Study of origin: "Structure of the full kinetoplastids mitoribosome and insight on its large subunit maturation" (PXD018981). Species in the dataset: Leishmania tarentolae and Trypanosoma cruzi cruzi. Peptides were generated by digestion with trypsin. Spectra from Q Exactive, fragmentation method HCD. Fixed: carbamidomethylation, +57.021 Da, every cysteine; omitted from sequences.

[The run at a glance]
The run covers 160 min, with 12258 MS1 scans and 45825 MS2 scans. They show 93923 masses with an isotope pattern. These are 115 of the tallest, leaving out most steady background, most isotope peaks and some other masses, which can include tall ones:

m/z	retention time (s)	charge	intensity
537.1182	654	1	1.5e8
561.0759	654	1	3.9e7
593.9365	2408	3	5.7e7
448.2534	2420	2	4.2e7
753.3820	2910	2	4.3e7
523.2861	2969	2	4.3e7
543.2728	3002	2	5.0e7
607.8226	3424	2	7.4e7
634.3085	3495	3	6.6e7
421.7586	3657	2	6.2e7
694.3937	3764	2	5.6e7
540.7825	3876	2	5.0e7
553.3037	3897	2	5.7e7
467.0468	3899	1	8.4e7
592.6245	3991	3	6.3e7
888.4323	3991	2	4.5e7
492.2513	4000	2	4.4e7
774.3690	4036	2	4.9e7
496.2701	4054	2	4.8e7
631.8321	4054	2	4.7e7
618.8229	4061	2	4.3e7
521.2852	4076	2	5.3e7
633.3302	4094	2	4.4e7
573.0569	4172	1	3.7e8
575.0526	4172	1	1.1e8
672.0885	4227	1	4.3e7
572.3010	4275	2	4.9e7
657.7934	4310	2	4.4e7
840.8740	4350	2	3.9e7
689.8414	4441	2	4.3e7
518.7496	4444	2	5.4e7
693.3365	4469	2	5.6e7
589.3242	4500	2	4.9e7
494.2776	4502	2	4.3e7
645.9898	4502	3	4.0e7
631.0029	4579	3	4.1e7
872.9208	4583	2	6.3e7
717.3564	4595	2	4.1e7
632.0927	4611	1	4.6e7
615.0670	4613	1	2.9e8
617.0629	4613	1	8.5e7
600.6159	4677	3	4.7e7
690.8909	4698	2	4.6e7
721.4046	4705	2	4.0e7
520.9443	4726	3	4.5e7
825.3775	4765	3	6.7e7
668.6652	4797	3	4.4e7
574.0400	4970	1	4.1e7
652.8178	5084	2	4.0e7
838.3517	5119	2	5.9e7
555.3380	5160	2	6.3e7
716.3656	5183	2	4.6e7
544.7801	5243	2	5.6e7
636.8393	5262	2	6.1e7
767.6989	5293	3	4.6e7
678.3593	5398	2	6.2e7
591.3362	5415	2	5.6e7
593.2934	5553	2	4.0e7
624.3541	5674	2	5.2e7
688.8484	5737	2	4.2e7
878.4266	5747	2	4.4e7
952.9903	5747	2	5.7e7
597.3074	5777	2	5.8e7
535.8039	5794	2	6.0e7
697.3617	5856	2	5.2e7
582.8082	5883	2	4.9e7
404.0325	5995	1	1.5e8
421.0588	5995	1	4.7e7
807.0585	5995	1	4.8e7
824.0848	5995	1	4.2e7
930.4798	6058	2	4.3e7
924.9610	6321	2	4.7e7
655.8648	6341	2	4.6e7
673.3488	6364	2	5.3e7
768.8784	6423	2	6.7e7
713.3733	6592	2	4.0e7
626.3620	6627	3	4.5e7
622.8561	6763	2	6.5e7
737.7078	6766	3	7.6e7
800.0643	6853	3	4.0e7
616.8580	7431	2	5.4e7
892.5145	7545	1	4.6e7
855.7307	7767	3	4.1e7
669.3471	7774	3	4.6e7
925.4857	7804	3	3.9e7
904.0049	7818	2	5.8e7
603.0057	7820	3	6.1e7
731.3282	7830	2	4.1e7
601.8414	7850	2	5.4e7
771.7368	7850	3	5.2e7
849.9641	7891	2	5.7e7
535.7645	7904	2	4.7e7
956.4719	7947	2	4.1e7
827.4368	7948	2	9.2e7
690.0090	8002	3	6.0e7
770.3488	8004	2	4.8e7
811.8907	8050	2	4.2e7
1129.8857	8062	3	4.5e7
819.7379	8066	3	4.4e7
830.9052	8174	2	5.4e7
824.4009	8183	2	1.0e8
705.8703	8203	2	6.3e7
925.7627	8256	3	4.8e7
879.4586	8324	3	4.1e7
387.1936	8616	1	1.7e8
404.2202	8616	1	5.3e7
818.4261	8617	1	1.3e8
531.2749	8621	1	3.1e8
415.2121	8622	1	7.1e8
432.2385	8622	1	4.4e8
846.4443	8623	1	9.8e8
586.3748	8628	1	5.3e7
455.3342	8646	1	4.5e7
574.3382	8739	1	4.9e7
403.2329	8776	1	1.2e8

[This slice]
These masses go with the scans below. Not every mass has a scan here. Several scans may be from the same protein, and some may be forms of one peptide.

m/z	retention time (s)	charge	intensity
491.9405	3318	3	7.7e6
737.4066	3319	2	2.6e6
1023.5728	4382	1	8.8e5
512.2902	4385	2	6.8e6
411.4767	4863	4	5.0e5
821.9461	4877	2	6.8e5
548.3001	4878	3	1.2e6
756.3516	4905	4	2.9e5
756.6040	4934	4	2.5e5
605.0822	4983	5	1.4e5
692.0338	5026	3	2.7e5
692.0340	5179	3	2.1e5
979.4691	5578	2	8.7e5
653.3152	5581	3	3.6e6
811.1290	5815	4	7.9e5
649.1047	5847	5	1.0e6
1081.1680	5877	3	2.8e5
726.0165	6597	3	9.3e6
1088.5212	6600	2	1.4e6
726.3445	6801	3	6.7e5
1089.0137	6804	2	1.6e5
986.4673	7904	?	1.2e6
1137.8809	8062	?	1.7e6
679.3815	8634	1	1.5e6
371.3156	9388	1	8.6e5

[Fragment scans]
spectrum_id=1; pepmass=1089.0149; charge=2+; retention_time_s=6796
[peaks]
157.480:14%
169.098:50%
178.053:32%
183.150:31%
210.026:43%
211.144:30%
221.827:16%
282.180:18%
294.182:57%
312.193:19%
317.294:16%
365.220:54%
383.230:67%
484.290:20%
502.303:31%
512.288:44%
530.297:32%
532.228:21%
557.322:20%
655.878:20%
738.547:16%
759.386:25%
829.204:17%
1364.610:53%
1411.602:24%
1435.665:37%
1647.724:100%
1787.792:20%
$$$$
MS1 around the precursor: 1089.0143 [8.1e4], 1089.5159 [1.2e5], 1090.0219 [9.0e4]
Assignments:
mz,ion
169.098,b2
183.150,int. PI-28
211.144,int. PI
282.180,b3
294.182,int. PIT-18
312.193,int. PIT
365.220,y3
383.230,b4
502.303,a5
512.288,b5-18
530.297,b5
759.386,y7
1364.610,y12
1435.665,y13
1647.724,y15
Assignment: APITFPDAPEYTN[+0.9840]EAGHKAF 0.85; anything else 0.15

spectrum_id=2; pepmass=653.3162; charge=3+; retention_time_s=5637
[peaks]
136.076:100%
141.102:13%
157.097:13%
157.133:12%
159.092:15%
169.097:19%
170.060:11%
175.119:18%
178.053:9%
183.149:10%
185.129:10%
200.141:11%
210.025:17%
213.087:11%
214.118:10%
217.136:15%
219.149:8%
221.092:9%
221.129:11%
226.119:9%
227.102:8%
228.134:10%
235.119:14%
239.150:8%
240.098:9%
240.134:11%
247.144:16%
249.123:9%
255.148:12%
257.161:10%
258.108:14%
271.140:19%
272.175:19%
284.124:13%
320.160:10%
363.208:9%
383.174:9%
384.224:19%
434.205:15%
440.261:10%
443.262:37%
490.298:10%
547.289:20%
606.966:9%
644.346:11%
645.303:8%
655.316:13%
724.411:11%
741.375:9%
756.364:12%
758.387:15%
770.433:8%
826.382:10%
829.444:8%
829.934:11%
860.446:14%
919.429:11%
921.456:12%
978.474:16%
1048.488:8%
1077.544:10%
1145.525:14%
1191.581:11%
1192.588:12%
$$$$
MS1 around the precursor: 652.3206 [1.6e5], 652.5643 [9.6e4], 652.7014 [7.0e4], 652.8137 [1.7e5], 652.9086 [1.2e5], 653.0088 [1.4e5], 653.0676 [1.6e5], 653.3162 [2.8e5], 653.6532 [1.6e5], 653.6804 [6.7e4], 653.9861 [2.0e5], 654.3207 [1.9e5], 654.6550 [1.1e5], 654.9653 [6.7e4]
Assignments:
mz,ion
136.076,Imm-Y
141.102,a2
169.097,b2
240.098,int. EAG-18
258.108,int. EAG
271.140,y5^2+
284.124,int. PDA
655.316,y6
756.364,y7
919.429,y8
1145.525,y10
Assignment: APITFPDAPEYTNEAGHK 0.90

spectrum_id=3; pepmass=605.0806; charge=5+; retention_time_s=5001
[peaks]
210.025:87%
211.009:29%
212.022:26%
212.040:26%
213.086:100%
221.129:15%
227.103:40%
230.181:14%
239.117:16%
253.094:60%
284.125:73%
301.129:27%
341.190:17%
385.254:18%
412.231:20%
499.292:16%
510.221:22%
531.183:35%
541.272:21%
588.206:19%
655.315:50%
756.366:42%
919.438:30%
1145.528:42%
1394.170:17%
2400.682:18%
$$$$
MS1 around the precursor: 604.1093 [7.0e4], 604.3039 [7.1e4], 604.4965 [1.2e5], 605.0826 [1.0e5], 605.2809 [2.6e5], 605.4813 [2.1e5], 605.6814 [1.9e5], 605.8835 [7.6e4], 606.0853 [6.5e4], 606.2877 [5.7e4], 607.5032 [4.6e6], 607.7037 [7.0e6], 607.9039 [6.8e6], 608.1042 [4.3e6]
Compared with scan 2, the neutral mass is about 1063.44 Da heavier. The peaks in common include that scan's y6, y7, y8 and y10.
Assignments:
mz,ion
253.094,b2
284.125,int. PDA
341.190,y3
412.231,y4
510.221,int. PDAPE
541.272,y5
655.315,y6
756.366,y7
919.438,y8
1145.528,y10
Assignment: HDYNGPSHRAPITFPDAPEYTNEAGHK 0.90

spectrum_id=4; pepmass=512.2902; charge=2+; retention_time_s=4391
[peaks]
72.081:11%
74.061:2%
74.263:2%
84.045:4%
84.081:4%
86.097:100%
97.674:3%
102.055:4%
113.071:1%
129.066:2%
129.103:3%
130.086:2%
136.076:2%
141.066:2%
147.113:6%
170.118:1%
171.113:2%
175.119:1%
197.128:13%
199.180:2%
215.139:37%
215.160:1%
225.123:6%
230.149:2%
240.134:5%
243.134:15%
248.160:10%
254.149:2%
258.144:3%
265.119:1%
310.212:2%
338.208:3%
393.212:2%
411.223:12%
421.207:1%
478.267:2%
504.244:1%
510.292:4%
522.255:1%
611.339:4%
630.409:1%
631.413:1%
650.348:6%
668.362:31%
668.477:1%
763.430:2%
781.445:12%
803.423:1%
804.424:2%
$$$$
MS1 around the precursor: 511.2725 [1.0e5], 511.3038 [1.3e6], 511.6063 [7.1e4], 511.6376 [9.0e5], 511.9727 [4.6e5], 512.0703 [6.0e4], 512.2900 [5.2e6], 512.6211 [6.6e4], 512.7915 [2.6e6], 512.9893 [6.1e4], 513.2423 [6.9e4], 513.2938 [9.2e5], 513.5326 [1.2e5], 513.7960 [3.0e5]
Assignments:
mz,ion
72.081,Imm-V
74.061,Imm-T
84.045,Imm-E-18
84.081,Imm-K-17
86.097,Imm-L/I
102.055,a1
129.103,y1-18
130.086,y1-17
136.076,Imm-Y
147.113,y1
171.113,int. IG
215.139,a2
225.123,b2-18
230.149,y2-18
240.134,int. GTV-18
243.134,b2
248.160,y2
258.144,int. GTV
265.119,int. YT
338.208,b3-18
393.212,y3-18
411.223,y3
421.207,int. GTVY
510.292,y4
611.339,y5
650.348,y6-18
668.362,y6
763.430,y7-18
781.445,y7
Assignment: ELIGTVYTK 0.99

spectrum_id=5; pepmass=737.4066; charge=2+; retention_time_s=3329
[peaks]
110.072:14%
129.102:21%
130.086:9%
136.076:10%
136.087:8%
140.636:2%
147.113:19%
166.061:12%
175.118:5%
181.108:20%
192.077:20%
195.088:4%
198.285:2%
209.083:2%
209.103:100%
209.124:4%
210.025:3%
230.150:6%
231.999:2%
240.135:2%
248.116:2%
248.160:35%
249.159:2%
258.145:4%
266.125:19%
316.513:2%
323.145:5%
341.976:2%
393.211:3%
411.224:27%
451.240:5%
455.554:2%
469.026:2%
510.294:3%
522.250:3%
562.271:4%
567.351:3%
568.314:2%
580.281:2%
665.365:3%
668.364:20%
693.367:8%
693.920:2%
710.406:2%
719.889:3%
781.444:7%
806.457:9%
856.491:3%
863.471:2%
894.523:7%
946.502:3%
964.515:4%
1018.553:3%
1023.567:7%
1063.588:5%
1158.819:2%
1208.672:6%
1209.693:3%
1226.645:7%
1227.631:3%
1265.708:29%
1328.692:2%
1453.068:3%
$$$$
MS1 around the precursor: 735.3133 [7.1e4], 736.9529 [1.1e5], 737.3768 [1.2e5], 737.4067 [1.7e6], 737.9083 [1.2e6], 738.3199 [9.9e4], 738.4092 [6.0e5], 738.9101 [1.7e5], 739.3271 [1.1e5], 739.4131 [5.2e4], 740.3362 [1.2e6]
Relative to scan 4, this peptide measures about 450.23 Da heavier. Recurring here: scan 4's y1, y2, y3, y4, y6 and y7. Shifted by that mass: scan 4's b2 to 693.367 (b7 here).
Assignments:
mz,ion
110.072,Imm-H
129.102,y1-18
130.086,y1-17
136.076,Imm-Y
147.113,y1
181.108,a2
195.088,int. HG
209.103,b2
230.150,y2-18
240.135,int. KE-18
248.116,b3-18
248.160,y2
258.145,int. KE
266.125,b3
323.145,b4
393.211,y3-18
411.224,y3
451.240,b5
510.294,y4
562.271,b6-18
580.281,b6
668.364,y6
693.367,b7
781.444,y7
806.457,b8
863.471,b9
894.523,y8
946.502,b10-18
964.515,b10
1023.567,y9
1063.588,b11
1208.672,y11
1226.645,b12
1265.708,y12
Assignment: AHGGKELIGTVYTK 0.99

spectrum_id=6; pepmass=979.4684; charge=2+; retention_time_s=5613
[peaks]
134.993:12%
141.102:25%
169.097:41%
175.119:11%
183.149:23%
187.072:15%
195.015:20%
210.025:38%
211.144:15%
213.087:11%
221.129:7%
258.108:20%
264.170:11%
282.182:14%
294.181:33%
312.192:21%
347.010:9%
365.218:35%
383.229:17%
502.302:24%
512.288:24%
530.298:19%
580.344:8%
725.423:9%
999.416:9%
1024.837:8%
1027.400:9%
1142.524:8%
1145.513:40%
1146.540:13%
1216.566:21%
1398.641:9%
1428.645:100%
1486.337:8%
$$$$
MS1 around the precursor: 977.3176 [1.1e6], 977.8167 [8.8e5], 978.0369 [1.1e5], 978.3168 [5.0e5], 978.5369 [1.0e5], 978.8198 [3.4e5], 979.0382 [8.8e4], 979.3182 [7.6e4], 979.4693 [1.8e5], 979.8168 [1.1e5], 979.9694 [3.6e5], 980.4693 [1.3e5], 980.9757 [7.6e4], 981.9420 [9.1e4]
Against scan 1, this peptide measures about 219.09 Da lighter. The peaks in common include scan 1's b2, b3, b4 and b5. Shifted by that mass: that scan's y13 to 1216.566 (y11 here), y15 to 1428.645 (y13 here).
Assignments:
mz,ion
141.102,a2
169.097,b2
183.149,int. PI-28
187.072,int. DA
211.144,int. PI
213.087,int. PD
258.108,int. EAG
264.170,b3-18
282.182,b3
294.181,int. PIT-18
312.192,int. PIT
365.218,b4-18
383.229,b4
502.302,a5
512.288,b5-18
530.298,b5
1216.566,y11
1428.645,y13
Assignment: APITFPDAPEYTNEAGHK 0.90

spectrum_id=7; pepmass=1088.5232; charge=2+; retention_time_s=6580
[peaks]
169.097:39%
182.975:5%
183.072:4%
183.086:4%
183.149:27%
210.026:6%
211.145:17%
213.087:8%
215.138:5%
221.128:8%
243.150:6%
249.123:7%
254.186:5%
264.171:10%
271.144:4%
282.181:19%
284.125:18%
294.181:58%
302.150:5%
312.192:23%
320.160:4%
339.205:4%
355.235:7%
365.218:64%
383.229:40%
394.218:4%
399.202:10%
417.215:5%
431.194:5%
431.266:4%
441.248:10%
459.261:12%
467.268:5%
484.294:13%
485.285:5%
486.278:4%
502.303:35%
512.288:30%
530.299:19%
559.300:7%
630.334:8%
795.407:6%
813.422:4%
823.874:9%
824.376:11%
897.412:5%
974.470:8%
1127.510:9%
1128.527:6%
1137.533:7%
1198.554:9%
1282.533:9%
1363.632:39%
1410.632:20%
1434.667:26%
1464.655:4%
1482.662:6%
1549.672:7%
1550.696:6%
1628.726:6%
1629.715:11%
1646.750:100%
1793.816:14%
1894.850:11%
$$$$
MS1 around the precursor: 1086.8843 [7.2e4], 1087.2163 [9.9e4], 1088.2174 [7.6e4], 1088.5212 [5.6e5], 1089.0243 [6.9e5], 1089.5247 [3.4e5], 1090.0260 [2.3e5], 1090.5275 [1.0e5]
Compared with scan 1, the neutral mass is about 0.98 Da lighter. The peaks in common include scan 1's b2, b3, b4, b5 and y3. Shifted by that mass: that scan's y12 to 1363.632, y13 to 1434.667, y15 to 1646.750.
Assignments:
mz,ion
169.097,b2
183.149,int. PI-28
211.145,int. PI
213.087,int. PD
215.138,int. IT
221.128,int. TF-28
249.123,int. TF
254.186,a3
264.171,b3-18
282.181,b3
284.125,int. PDA
294.181,int. PIT-18
312.192,int. PIT
355.235,a4
365.218,y3
383.229,b4
394.218,int. AGHK
431.194,int. FPDA
459.261,int. PITF
502.303,a5
512.288,b5-18
530.299,b5
559.300,y5
630.334,y6
795.407,b8-18
813.422,b8
823.874,y15^2+
824.376,y15^2+ M+1
897.412,y16^2+
974.470,y9
1137.533,y10
1363.632,y12
1434.667,y13
1628.726,y15-18
1629.715,y15-17
1646.750,y15
1793.816,y16
1894.850,y17
Assignment: APITFPDAPEYTNEAGHKAF 0.98

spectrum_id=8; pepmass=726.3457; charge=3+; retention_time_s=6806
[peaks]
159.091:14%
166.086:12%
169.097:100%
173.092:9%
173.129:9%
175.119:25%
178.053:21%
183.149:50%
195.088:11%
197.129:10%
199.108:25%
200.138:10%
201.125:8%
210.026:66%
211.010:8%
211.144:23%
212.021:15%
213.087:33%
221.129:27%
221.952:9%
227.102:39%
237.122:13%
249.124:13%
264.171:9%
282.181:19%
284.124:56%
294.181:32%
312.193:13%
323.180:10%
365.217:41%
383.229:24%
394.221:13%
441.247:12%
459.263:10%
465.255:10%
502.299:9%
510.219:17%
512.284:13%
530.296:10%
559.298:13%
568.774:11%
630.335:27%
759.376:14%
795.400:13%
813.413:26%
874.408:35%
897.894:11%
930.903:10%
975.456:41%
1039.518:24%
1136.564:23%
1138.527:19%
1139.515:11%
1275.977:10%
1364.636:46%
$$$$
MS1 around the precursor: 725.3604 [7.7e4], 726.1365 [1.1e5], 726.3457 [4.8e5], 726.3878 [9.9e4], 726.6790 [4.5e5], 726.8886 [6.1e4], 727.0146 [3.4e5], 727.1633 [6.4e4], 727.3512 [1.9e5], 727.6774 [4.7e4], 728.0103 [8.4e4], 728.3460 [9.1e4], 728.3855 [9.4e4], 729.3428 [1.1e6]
Same neutral mass as scan 1, at another charge and at about the same time. Recurring here: scan 1's b2, b3, b4, b5, y3 and y7.
Assignments:
mz,ion
166.086,y1
169.097,b2
183.149,int. PI-28
195.088,int. GH
199.108,int. PE-28
200.138,int. KA
211.144,int. PI
213.087,int. PD
221.129,int. TF-28
227.102,int. PE
237.122,y2
249.124,int. TF
264.171,b3-18
282.181,b3
284.124,int. PDA
294.181,int. PIT-18
312.193,int. PIT
323.180,int. GHK
365.217,y3
383.229,b4
394.221,int. AGHK
459.263,int. PITF
502.299,a5
510.219,int. PDAPE
512.284,b5-18
530.296,b5
559.298,y5
630.335,y6
759.376,y7
795.400,b8-18
813.413,b8
874.408,y8
897.894,y16^2+
975.456,y9
1039.518,b10
1138.527,y10
Assignment: APITFPDAPEYTN[+0.9840]EAGHKAF 0.99

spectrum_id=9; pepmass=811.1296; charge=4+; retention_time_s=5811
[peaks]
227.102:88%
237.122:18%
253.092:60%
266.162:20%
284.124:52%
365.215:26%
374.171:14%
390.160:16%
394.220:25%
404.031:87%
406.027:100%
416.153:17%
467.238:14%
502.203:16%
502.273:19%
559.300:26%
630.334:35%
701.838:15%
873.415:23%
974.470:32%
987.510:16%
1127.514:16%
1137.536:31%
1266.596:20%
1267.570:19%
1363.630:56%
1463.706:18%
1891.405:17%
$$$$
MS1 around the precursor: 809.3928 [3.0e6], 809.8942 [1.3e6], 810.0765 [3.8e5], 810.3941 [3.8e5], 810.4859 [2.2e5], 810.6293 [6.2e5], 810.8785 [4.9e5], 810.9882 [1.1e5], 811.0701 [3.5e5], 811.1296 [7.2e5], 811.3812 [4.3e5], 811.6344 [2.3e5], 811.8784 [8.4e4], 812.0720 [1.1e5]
Assignments:
mz,ion
227.102,int. PE
237.122,y2
253.092,b2
266.162,int. HK
284.124,int. PDA
365.215,y3
394.220,int. AGHK
416.153,b3
502.273,y4
559.300,y5
630.334,y6
873.415,y8
974.470,y9
1137.536,y10
1266.596,y11
1363.630,y12
Assignment: HDYNGPSHRAPITFPDAPEYTNEAGHKAF with an M+2 precursor 0.75; HDYN[+0.9840]GPSHRAPITFPDAPEYTNEAGHKAF with an M+1 precursor 0.10
Deamidation and a 13C precursor both add about 1 Da.

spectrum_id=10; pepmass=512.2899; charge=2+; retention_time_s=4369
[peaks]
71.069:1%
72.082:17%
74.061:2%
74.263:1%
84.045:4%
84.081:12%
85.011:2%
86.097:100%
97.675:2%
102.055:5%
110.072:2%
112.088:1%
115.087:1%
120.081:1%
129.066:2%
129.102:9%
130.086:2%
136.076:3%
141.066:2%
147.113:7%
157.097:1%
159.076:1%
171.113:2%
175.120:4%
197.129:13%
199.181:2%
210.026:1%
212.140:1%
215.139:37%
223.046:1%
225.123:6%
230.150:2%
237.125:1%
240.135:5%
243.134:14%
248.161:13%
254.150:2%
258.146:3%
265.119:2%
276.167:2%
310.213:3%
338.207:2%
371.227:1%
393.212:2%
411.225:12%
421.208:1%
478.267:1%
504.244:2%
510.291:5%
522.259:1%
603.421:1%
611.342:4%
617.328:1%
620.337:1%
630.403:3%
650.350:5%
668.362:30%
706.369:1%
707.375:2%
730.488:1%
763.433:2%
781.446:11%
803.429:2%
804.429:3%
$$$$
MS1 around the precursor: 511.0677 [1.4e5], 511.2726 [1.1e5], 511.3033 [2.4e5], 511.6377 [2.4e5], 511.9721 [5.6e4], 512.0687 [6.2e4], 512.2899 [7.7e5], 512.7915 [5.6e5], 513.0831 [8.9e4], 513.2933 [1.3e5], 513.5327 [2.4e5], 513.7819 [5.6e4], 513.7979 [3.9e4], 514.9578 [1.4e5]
Same precursor as scan 4 and at about the same time. Shared peaks include that scan's b2, y1, y2, y3, y4, y5, y6 and y7.
Assignments:
mz,ion
72.082,Imm-V
74.061,Imm-T
84.045,Imm-E-18
84.081,Imm-K-17
86.097,Imm-L/I
102.055,a1
129.102,y1-18
130.086,y1-17
136.076,Imm-Y
141.066,int. GT-18
147.113,y1
159.076,int. GT
171.113,int. IG
215.139,a2
225.123,b2-18
230.150,y2-18
237.125,int. YT-28
240.135,int. GTV-18
243.134,b2
248.161,y2
258.146,int. GTV
265.119,int. YT
338.207,b3-18
371.227,int. IGTV
393.212,y3-18
411.225,y3
421.208,int. GTVY
510.291,y4
611.342,y5
650.350,y6-18
668.362,y6
763.433,y7-18
781.446,y7
Assignment: ELIGTVYTK 0.99

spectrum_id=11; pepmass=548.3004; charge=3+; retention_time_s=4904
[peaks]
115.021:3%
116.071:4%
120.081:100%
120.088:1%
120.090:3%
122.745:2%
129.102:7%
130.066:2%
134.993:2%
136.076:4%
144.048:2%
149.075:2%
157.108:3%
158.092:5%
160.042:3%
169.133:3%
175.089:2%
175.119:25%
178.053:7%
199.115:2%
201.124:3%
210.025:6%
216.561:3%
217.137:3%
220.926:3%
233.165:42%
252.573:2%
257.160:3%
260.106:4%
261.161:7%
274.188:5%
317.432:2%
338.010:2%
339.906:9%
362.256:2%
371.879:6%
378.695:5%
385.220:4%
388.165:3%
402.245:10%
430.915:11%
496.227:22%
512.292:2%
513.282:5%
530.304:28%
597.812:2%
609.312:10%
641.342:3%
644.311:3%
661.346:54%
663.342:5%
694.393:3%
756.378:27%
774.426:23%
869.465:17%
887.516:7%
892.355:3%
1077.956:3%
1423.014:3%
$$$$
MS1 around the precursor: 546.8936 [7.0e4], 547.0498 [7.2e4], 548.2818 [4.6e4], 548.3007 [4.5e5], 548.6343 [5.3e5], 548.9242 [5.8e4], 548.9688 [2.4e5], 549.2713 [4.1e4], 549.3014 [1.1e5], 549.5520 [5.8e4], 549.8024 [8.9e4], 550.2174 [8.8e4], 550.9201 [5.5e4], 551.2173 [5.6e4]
Assignments:
mz,ion
120.081,Imm-F
157.108,y1-18
158.092,y1-17
175.119,y1
201.124,int. IS
233.165,a2
257.160,y2-17
260.106,int. MQ
261.161,b2
274.188,y2
378.695,b6^2+
385.220,y3-17
388.165,int. MQQ
402.245,y3
496.227,int. SRHD
512.292,y4-18
513.282,y4-17
530.304,y4
641.342,b5
644.311,y5-17
661.346,y5
756.378,b6
774.426,y6
869.465,b7
887.516,y7
Assignment: FISRHDLIMQQVR 0.99

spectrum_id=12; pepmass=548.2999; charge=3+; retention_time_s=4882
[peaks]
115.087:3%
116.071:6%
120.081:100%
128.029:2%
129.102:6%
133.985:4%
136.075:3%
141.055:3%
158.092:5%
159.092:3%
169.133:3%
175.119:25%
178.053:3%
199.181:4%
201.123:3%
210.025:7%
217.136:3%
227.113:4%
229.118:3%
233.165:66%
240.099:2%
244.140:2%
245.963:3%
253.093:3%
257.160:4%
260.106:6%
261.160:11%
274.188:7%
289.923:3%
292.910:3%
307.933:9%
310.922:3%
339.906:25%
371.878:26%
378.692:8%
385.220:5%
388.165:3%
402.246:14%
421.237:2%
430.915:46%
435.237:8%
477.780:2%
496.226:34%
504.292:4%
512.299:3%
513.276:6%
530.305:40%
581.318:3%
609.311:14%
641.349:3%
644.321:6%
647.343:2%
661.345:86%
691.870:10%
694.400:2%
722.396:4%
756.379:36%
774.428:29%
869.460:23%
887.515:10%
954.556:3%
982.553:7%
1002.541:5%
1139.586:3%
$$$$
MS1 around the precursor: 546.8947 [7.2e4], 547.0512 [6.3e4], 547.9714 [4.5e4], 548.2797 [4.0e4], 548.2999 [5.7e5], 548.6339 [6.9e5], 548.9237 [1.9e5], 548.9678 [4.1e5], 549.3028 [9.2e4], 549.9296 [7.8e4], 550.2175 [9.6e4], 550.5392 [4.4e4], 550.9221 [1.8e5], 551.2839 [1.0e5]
Same precursor as scan 11 and at about the same time. Shared peaks include scan 11's b7, y1, y2, y3, y4, y5, y6 and y7.
Assignments:
mz,ion
120.081,Imm-F
158.092,y1-17
175.119,y1
201.123,int. IS
229.118,int. DL
233.165,a2
244.140,b4-17^2+
253.093,int. HD
257.160,y2-17
260.106,int. MQ
261.160,b2
274.188,y2
378.692,b6^2+
385.220,y3-17
388.165,int. MQQ
402.246,y3
435.237,b7^2+
496.226,int. SRHD
504.292,b4
513.276,y4-17
530.305,y4
641.349,b5
644.321,y5-17
661.345,y5
691.870,y11^2+
756.379,b6
774.428,y6
869.460,b7
887.515,y7
954.556,a8
982.553,b8
1002.541,y8
Assignment: FISRHDLIMQQVR 0.99

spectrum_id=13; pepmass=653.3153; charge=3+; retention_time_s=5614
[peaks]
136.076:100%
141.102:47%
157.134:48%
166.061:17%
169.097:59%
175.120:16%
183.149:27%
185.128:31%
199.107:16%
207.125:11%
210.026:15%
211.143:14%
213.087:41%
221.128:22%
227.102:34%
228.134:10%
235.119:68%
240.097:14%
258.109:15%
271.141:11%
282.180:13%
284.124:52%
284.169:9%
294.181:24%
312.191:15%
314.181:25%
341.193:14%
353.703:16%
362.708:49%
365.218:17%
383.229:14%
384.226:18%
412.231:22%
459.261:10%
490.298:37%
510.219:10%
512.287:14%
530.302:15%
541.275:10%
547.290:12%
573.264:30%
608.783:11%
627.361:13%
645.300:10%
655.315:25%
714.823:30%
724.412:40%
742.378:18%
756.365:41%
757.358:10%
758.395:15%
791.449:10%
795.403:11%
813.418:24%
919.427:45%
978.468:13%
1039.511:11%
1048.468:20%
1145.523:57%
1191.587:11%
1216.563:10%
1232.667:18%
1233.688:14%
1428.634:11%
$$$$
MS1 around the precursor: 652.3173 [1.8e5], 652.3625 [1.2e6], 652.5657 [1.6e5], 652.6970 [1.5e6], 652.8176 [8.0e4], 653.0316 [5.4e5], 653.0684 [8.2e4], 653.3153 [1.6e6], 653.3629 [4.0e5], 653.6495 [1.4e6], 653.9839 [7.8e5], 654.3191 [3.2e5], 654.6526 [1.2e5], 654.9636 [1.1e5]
Same neutral mass as scan 6, in a different charge state and at about the same time. Recurring here: that scan's b2, b3, b4, b5, y11 and y13.
Assignments:
mz,ion
136.076,Imm-Y
141.102,a2
169.097,b2
183.149,int. PI-28
199.107,int. PE-28
211.143,int. PI
213.087,int. PD
227.102,int. PE
240.097,int. EAG-18
258.109,int. EAG
271.141,y5^2+
282.180,b3
284.124,int. PDA
284.169,y2
294.181,int. PIT-18
312.191,int. PIT
341.193,y3
365.218,b4-18
383.229,b4
412.231,y4
459.261,int. PITF
510.219,int. PDAPE
512.287,b5-18
530.302,b5
541.275,y5
573.264,y10^2+
608.783,y11^2+
655.315,y6
714.823,y13^2+
742.378,b7
756.365,y7
795.403,b8-18
813.418,b8
919.427,y8
1039.511,b10
1048.468,y9
1145.523,y10
1216.563,y11
1428.634,y13
Assignment: APITFPDAPEYTNEAGHK 0.98

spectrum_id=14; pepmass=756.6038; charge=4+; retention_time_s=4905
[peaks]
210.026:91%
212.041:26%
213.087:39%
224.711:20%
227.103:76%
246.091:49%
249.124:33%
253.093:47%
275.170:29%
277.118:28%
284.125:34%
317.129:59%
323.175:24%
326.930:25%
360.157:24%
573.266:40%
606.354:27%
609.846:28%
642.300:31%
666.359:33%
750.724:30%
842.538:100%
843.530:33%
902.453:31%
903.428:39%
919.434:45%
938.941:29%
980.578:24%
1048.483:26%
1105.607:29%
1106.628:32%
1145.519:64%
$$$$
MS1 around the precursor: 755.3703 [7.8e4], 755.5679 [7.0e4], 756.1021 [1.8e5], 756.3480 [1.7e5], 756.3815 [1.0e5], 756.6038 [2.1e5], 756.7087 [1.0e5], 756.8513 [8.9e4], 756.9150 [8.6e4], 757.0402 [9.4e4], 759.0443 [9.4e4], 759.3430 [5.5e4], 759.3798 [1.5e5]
Assignments:
mz,ion
253.093,b2
284.125,int. PDA
360.157,int. FPD
573.266,y10^2+
903.428,b16^2+
919.434,y8
938.941,b17^2+
1048.483,y9
1145.519,y10
Assignment: HDYNGPSHRAPITFPDAPEYTNEAGHK with an M+2 precursor 0.60; anything else 0.40

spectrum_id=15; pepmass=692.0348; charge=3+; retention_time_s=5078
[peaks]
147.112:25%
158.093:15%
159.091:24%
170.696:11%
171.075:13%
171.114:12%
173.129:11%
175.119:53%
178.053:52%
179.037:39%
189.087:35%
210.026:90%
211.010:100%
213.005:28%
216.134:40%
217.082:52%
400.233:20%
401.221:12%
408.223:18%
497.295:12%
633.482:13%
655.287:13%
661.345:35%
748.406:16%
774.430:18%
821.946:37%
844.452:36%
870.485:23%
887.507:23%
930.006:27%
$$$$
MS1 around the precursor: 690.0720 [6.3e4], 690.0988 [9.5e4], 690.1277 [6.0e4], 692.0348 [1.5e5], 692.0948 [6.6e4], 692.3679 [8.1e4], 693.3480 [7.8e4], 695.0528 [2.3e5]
Against scan 11, this peptide measures about 431.20 Da heavier. Recurring here: that scan's y1, y5, y6 and y7.
Assignments:
mz,ion
158.093,y1-17
175.119,y1
189.087,a2
217.082,b2
661.345,y5
748.406,y12^2+
774.430,y6
821.946,y13^2+
870.485,y7-17
887.507,y7
Assignment: SESKFISRHDLIMQQVR 0.90

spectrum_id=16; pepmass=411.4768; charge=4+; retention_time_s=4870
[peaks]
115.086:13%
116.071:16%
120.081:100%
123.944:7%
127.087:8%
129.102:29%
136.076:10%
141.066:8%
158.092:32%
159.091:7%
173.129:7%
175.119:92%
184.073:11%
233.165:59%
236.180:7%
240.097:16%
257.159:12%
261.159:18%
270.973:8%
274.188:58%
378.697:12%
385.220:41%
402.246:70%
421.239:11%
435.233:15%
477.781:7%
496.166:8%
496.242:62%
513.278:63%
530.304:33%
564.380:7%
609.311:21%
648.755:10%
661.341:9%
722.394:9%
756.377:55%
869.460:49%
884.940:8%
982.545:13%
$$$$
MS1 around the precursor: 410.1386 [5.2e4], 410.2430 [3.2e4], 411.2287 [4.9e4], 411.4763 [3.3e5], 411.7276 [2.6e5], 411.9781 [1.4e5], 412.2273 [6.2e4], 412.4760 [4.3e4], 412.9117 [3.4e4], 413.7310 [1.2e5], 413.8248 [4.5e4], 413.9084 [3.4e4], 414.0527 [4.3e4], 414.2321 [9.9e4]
Same neutral mass as scan 12, at another charge and at about the same time. The peaks in common include scan 12's b7, b7^2+, b8, y1, y2, y3, y4 and y5.
Assignments:
mz,ion
120.081,Imm-F
158.092,y1-17
175.119,y1
233.165,a2
257.159,y2-17
261.159,b2
274.188,y2
378.697,b6^2+
385.220,y3-17
402.246,y3
435.233,b7^2+
513.278,y4-17
530.304,y4
661.341,y5
756.377,b6
869.460,b7
982.545,b8
Assignment: FISRHDLIMQQVR 0.99

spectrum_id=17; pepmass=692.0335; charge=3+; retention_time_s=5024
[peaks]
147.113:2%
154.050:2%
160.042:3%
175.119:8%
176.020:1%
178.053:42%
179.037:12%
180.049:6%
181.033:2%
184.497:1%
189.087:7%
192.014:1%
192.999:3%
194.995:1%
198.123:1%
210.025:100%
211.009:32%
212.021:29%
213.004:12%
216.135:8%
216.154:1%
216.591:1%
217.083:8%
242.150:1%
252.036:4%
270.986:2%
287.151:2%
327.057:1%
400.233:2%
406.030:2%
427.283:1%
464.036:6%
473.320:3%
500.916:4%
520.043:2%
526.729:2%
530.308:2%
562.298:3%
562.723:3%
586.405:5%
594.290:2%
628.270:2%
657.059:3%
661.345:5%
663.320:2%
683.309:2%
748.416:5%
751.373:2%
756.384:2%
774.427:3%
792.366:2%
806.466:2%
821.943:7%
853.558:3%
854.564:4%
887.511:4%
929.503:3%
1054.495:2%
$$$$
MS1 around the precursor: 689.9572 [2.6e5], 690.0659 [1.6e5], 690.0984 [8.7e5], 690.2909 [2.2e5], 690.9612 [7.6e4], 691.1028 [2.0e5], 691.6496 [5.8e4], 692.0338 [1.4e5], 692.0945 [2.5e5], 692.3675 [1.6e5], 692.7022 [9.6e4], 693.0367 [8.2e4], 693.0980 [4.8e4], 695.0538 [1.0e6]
The same precursor as scan 15. Recurring here: that scan's b2, y1, y5, y6, y7, y12^2+ and y13^2+.
Assignments:
mz,ion
175.119,y1
189.087,a2
217.083,b2
530.308,y4
594.290,b10^2+
661.345,y5
748.416,y12^2+
774.427,y6
821.943,y13^2+
887.511,y7
929.503,y15^2+
Assignment: SESKFISRHDLIMQQVR 0.90

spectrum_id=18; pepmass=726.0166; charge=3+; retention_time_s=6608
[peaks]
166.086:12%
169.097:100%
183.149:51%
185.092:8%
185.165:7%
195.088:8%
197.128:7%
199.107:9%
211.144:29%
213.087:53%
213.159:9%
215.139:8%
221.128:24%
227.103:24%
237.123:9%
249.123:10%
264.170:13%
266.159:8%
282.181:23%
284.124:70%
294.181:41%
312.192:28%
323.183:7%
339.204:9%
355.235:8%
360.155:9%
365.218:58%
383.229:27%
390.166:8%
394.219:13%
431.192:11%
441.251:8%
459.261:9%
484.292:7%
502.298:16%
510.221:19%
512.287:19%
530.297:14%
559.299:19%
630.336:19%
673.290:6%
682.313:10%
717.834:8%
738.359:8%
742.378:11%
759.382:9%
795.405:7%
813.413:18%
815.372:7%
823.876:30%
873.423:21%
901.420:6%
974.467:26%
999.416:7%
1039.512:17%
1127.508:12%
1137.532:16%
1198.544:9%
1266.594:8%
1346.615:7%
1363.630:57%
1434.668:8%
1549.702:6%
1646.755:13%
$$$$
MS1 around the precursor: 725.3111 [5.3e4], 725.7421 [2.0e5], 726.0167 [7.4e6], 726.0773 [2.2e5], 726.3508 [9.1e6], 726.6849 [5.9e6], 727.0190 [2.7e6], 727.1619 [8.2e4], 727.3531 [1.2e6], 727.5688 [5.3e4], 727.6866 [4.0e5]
Same neutral mass as scan 7, at another charge and at about the same time. The peaks in common include that scan's y5, y6, y9, y10, y12, y13, y15 and y15^2+.
Assignments:
mz,ion
166.086,y1
169.097,b2
183.149,int. PI-28
185.092,int. PD-28
195.088,int. GH
197.128,int. IT-18
199.107,int. PE-28
211.144,int. PI
213.087,int. PD
215.139,int. IT
221.128,int. TF-28
227.103,int. PE
237.123,y2
249.123,int. TF
264.170,b3-18
266.159,int. HK
282.181,b3
284.124,int. PDA
294.181,int. PIT-18
312.192,int. PIT
323.183,int. GHK
355.235,a4
360.155,int. FPD
365.218,y3
383.229,b4
390.166,int. PEY
394.219,int. AGHK
431.192,int. FPDA
459.261,int. PITF
510.221,int. PDAPE
512.287,b5-18
530.297,b5
559.299,y5
630.336,y6
682.313,y12^2+
717.834,y13^2+
742.378,b7
759.382,y7
795.405,b8-18
813.413,b8
823.876,y15^2+
873.423,y8
974.467,y9
1039.512,b10
1137.532,y10
1363.630,y12
1434.668,y13
1549.702,y14
1646.755,y15
Assignment: APITFPDAPEYTNEAGHKAF 0.99

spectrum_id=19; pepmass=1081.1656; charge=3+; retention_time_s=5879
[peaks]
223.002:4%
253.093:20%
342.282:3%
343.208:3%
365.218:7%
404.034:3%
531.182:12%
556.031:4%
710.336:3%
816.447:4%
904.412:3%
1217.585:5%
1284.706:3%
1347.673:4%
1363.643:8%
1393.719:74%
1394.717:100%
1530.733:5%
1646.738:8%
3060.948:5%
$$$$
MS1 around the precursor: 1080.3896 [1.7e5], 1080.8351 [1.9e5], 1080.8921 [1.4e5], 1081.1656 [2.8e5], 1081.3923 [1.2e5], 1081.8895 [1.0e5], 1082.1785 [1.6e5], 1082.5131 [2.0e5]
Assignments:
mz,ion
253.093,b2
365.218,y3
531.182,b4
1646.738,y15
Assignment: HDYN[+0.9840]GPSHRAPITFPDAPEYTNEAGHKAF with an M+1 precursor 0.60; anything else 0.40

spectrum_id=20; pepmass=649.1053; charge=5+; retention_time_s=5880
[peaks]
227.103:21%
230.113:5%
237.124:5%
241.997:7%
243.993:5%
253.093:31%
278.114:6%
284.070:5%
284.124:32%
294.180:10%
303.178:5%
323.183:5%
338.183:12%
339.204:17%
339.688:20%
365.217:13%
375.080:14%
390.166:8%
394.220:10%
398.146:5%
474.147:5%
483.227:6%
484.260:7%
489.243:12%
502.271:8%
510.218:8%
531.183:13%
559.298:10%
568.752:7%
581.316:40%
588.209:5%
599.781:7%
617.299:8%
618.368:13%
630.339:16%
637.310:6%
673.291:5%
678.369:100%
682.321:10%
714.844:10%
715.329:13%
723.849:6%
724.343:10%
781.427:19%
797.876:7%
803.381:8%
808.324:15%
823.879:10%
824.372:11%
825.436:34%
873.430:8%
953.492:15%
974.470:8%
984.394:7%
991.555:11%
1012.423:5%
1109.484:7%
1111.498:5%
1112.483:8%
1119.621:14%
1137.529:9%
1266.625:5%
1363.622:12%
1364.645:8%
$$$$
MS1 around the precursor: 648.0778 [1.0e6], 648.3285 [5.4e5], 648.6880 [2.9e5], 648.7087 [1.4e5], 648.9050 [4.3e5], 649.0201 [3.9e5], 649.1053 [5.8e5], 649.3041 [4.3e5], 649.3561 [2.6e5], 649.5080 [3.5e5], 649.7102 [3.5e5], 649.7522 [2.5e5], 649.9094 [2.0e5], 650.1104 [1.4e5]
Assignments:
mz,ion
237.124,y2
253.093,b2
284.124,int. PDA
323.183,int. GHK
365.217,y3
390.166,int. PEY
394.220,int. AGHK
398.146,b3-18
483.227,b13^3+
502.271,y4
510.218,int. PDAPE
531.183,b4
559.298,y5
568.752,b10^2+
588.209,b5
630.339,y6
682.321,y12^2+
715.329,b13-18^2+
724.343,b13^2+
797.876,b14^2+
823.879,y15^2+
873.430,y8
974.470,y9
1137.529,y10
1363.622,y12
Assignment: HDYN[+0.9840]GPSHRAPITFPDAPEYTNEAGHKAF with an M+1 precursor 0.90

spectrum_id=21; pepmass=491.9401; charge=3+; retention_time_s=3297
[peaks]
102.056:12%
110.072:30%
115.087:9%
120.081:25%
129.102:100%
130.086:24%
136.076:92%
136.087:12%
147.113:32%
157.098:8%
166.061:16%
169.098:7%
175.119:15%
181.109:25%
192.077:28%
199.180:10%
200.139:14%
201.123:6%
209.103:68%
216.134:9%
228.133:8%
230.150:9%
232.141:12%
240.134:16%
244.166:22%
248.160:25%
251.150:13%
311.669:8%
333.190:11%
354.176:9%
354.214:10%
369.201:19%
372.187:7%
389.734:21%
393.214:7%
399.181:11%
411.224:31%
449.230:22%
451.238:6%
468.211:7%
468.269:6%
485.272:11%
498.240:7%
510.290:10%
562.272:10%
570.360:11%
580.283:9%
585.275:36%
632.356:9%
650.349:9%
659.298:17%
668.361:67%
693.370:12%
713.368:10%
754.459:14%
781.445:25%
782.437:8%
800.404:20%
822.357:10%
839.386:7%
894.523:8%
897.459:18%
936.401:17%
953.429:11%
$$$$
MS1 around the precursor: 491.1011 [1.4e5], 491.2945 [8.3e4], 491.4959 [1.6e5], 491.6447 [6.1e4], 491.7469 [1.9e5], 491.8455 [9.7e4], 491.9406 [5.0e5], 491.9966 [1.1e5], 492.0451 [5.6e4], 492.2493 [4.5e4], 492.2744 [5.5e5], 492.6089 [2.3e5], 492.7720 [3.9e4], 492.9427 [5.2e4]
The same neutral mass as scan 5, in a different charge state. Shared peaks include that scan's b7, y1, y2, y3, y4, y6, y7 and y8.
Assignments:
mz,ion
102.056,Imm-E
110.072,Imm-H
129.102,y1-18
130.086,y1-17
136.076,Imm-Y
147.113,y1
181.109,a2
201.123,int. TV
209.103,b2
230.150,y2-18
248.160,y2
372.187,int. GGKE
393.214,y3-18
411.224,y3
451.238,b5
510.290,y4
562.272,b6-18
580.283,b6
650.349,y6-18
668.361,y6
693.370,b7
781.445,y7
894.523,y8
Assignment: AHGGKELIGTVYTK 0.99
Looks chimeric with: QMRPYYNLPSKSEHGR, 4+, precursor 491.50. Ions: y1 175.119, y2 232.141, y3 369.201, y4 498.240, y5 585.275, y6 713.368, y7 800.404, b6 839.386, y8 897.459, b7 953.429

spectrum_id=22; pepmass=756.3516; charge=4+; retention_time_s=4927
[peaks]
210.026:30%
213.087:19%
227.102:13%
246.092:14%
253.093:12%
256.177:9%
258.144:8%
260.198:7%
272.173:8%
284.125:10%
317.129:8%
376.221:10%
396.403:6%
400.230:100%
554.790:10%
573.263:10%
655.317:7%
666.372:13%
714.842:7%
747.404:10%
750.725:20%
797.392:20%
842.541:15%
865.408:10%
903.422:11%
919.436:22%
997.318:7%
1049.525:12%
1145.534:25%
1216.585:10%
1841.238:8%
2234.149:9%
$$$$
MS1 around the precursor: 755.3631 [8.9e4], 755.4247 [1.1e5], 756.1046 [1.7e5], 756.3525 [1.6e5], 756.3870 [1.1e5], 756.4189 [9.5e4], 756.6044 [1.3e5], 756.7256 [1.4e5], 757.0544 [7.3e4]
Assignments:
mz,ion
253.093,b2
284.125,int. PDA
573.263,y10^2+
655.317,y6
714.842,b13-18^2+
797.392,b14^2+
903.422,b16^2+
919.436,y8
1145.534,y10
Assignment: HDYNGPSHRAPITFPDAPEYTNEAGHK with an M+1 precursor 0.60; anything else 0.40

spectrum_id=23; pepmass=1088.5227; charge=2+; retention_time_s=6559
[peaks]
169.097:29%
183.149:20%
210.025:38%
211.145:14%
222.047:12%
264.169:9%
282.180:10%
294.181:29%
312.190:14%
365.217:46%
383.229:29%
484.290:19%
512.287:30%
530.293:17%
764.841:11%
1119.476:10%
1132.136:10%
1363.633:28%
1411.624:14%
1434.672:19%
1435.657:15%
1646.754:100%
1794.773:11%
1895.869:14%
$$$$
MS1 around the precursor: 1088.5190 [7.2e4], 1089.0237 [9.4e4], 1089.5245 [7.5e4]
The same precursor as scan 7 and at about the same time. Recurring here: scan 7's b2, b3, b4, b5, y3, y12, y13 and y15.
Assignments:
mz,ion
169.097,b2
183.149,int. PI-28
211.145,int. PI
264.169,b3-18
282.180,b3
294.181,int. PIT-18
312.190,int. PIT
365.217,y3
383.229,b4
512.287,b5-18
530.293,b5
1363.633,y12
1434.672,y13
1646.754,y15
1794.773,b17-17
Assignment: APITFPDAPEYTNEAGHKAF 0.90

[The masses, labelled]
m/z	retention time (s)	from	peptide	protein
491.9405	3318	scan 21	AHGGKELIGTVYTK	Mitochondrial RNA binding complex 1 subunit (A0A640KLW5)
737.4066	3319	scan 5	AHGGKELIGTVYTK	Mitochondrial RNA binding complex 1 subunit (A0A640KLW5)
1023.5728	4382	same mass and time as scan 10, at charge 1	ELIGTVYTK	Mitochondrial RNA binding complex 1 subunit (A0A640KLW5)
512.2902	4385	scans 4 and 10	ELIGTVYTK	Mitochondrial RNA binding complex 1 subunit (A0A640KLW5)
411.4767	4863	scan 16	FISRHDLIMQQVR	Mitochondrial RNA binding complex 1 subunit (A0A640KLW5)
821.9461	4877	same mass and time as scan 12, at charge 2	FISRHDLIMQQVR	Mitochondrial RNA binding complex 1 subunit (A0A640KLW5)
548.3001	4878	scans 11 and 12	FISRHDLIMQQVR	Mitochondrial RNA binding complex 1 subunit (A0A640KLW5)
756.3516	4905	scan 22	HDYNGPSHRAPITFPDAPEYTNEAGHK with an M+1 precursor (uncertain)	Mitochondrial RNA binding complex 1 subunit (A0A640KLW5), if the peptide is right
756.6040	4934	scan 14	HDYNGPSHRAPITFPDAPEYTNEAGHK with an M+2 precursor (uncertain)	Mitochondrial RNA binding complex 1 subunit (A0A640KLW5), if the peptide is right
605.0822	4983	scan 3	HDYNGPSHRAPITFPDAPEYTNEAGHK	Mitochondrial RNA binding complex 1 subunit (A0A640KLW5)
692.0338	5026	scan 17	SESKFISRHDLIMQQVR	Mitochondrial RNA binding complex 1 subunit (A0A640KLW5)
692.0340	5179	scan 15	SESKFISRHDLIMQQVR	Mitochondrial RNA binding complex 1 subunit (A0A640KLW5)
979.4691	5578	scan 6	APITFPDAPEYTNEAGHK	Mitochondrial RNA binding complex 1 subunit (A0A640KLW5)
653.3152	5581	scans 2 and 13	APITFPDAPEYTNEAGHK	Mitochondrial RNA binding complex 1 subunit (A0A640KLW5)
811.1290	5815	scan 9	HDYNGPSHRAPITFPDAPEYTNEAGHKAF with an M+2 precursor (uncertain)	Mitochondrial RNA binding complex 1 subunit (A0A640KLW5)
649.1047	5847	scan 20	HDYN[+0.9840]GPSHRAPITFPDAPEYTNEAGHKAF with an M+1 precursor	Mitochondrial RNA binding complex 1 subunit (A0A640KLW5)
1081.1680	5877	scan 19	HDYN[+0.9840]GPSHRAPITFPDAPEYTNEAGHKAF with an M+1 precursor (uncertain)	Mitochondrial RNA binding complex 1 subunit (A0A640KLW5), if the peptide is right
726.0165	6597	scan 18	APITFPDAPEYTNEAGHKAF	Mitochondrial RNA binding complex 1 subunit (A0A640KLW5)
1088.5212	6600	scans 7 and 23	APITFPDAPEYTNEAGHKAF	Mitochondrial RNA binding complex 1 subunit (A0A640KLW5)
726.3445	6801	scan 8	APITFPDAPEYTN[+0.9840]EAGHKAF	Mitochondrial RNA binding complex 1 subunit (A0A640KLW5)
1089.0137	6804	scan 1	APITFPDAPEYTN[+0.9840]EAGHKAF	Mitochondrial RNA binding complex 1 subunit (A0A640KLW5)
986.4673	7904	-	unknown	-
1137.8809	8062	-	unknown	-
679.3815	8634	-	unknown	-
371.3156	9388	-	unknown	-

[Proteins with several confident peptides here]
- Scans 1, 2, 3, 4, 5, 6, 7, 8, 9, 10, 11, 12, 13, 15, 16, 17, 18, 20, 21 and 23: 8 peptides of Mitochondrial RNA binding complex 1 subunit (LtaPh_2119400, A0A640KLW5). These scans cover residues 265-281, 284-297 and 312-340 of its 340 residues. Scans 14, 19 and 22 may belong here too.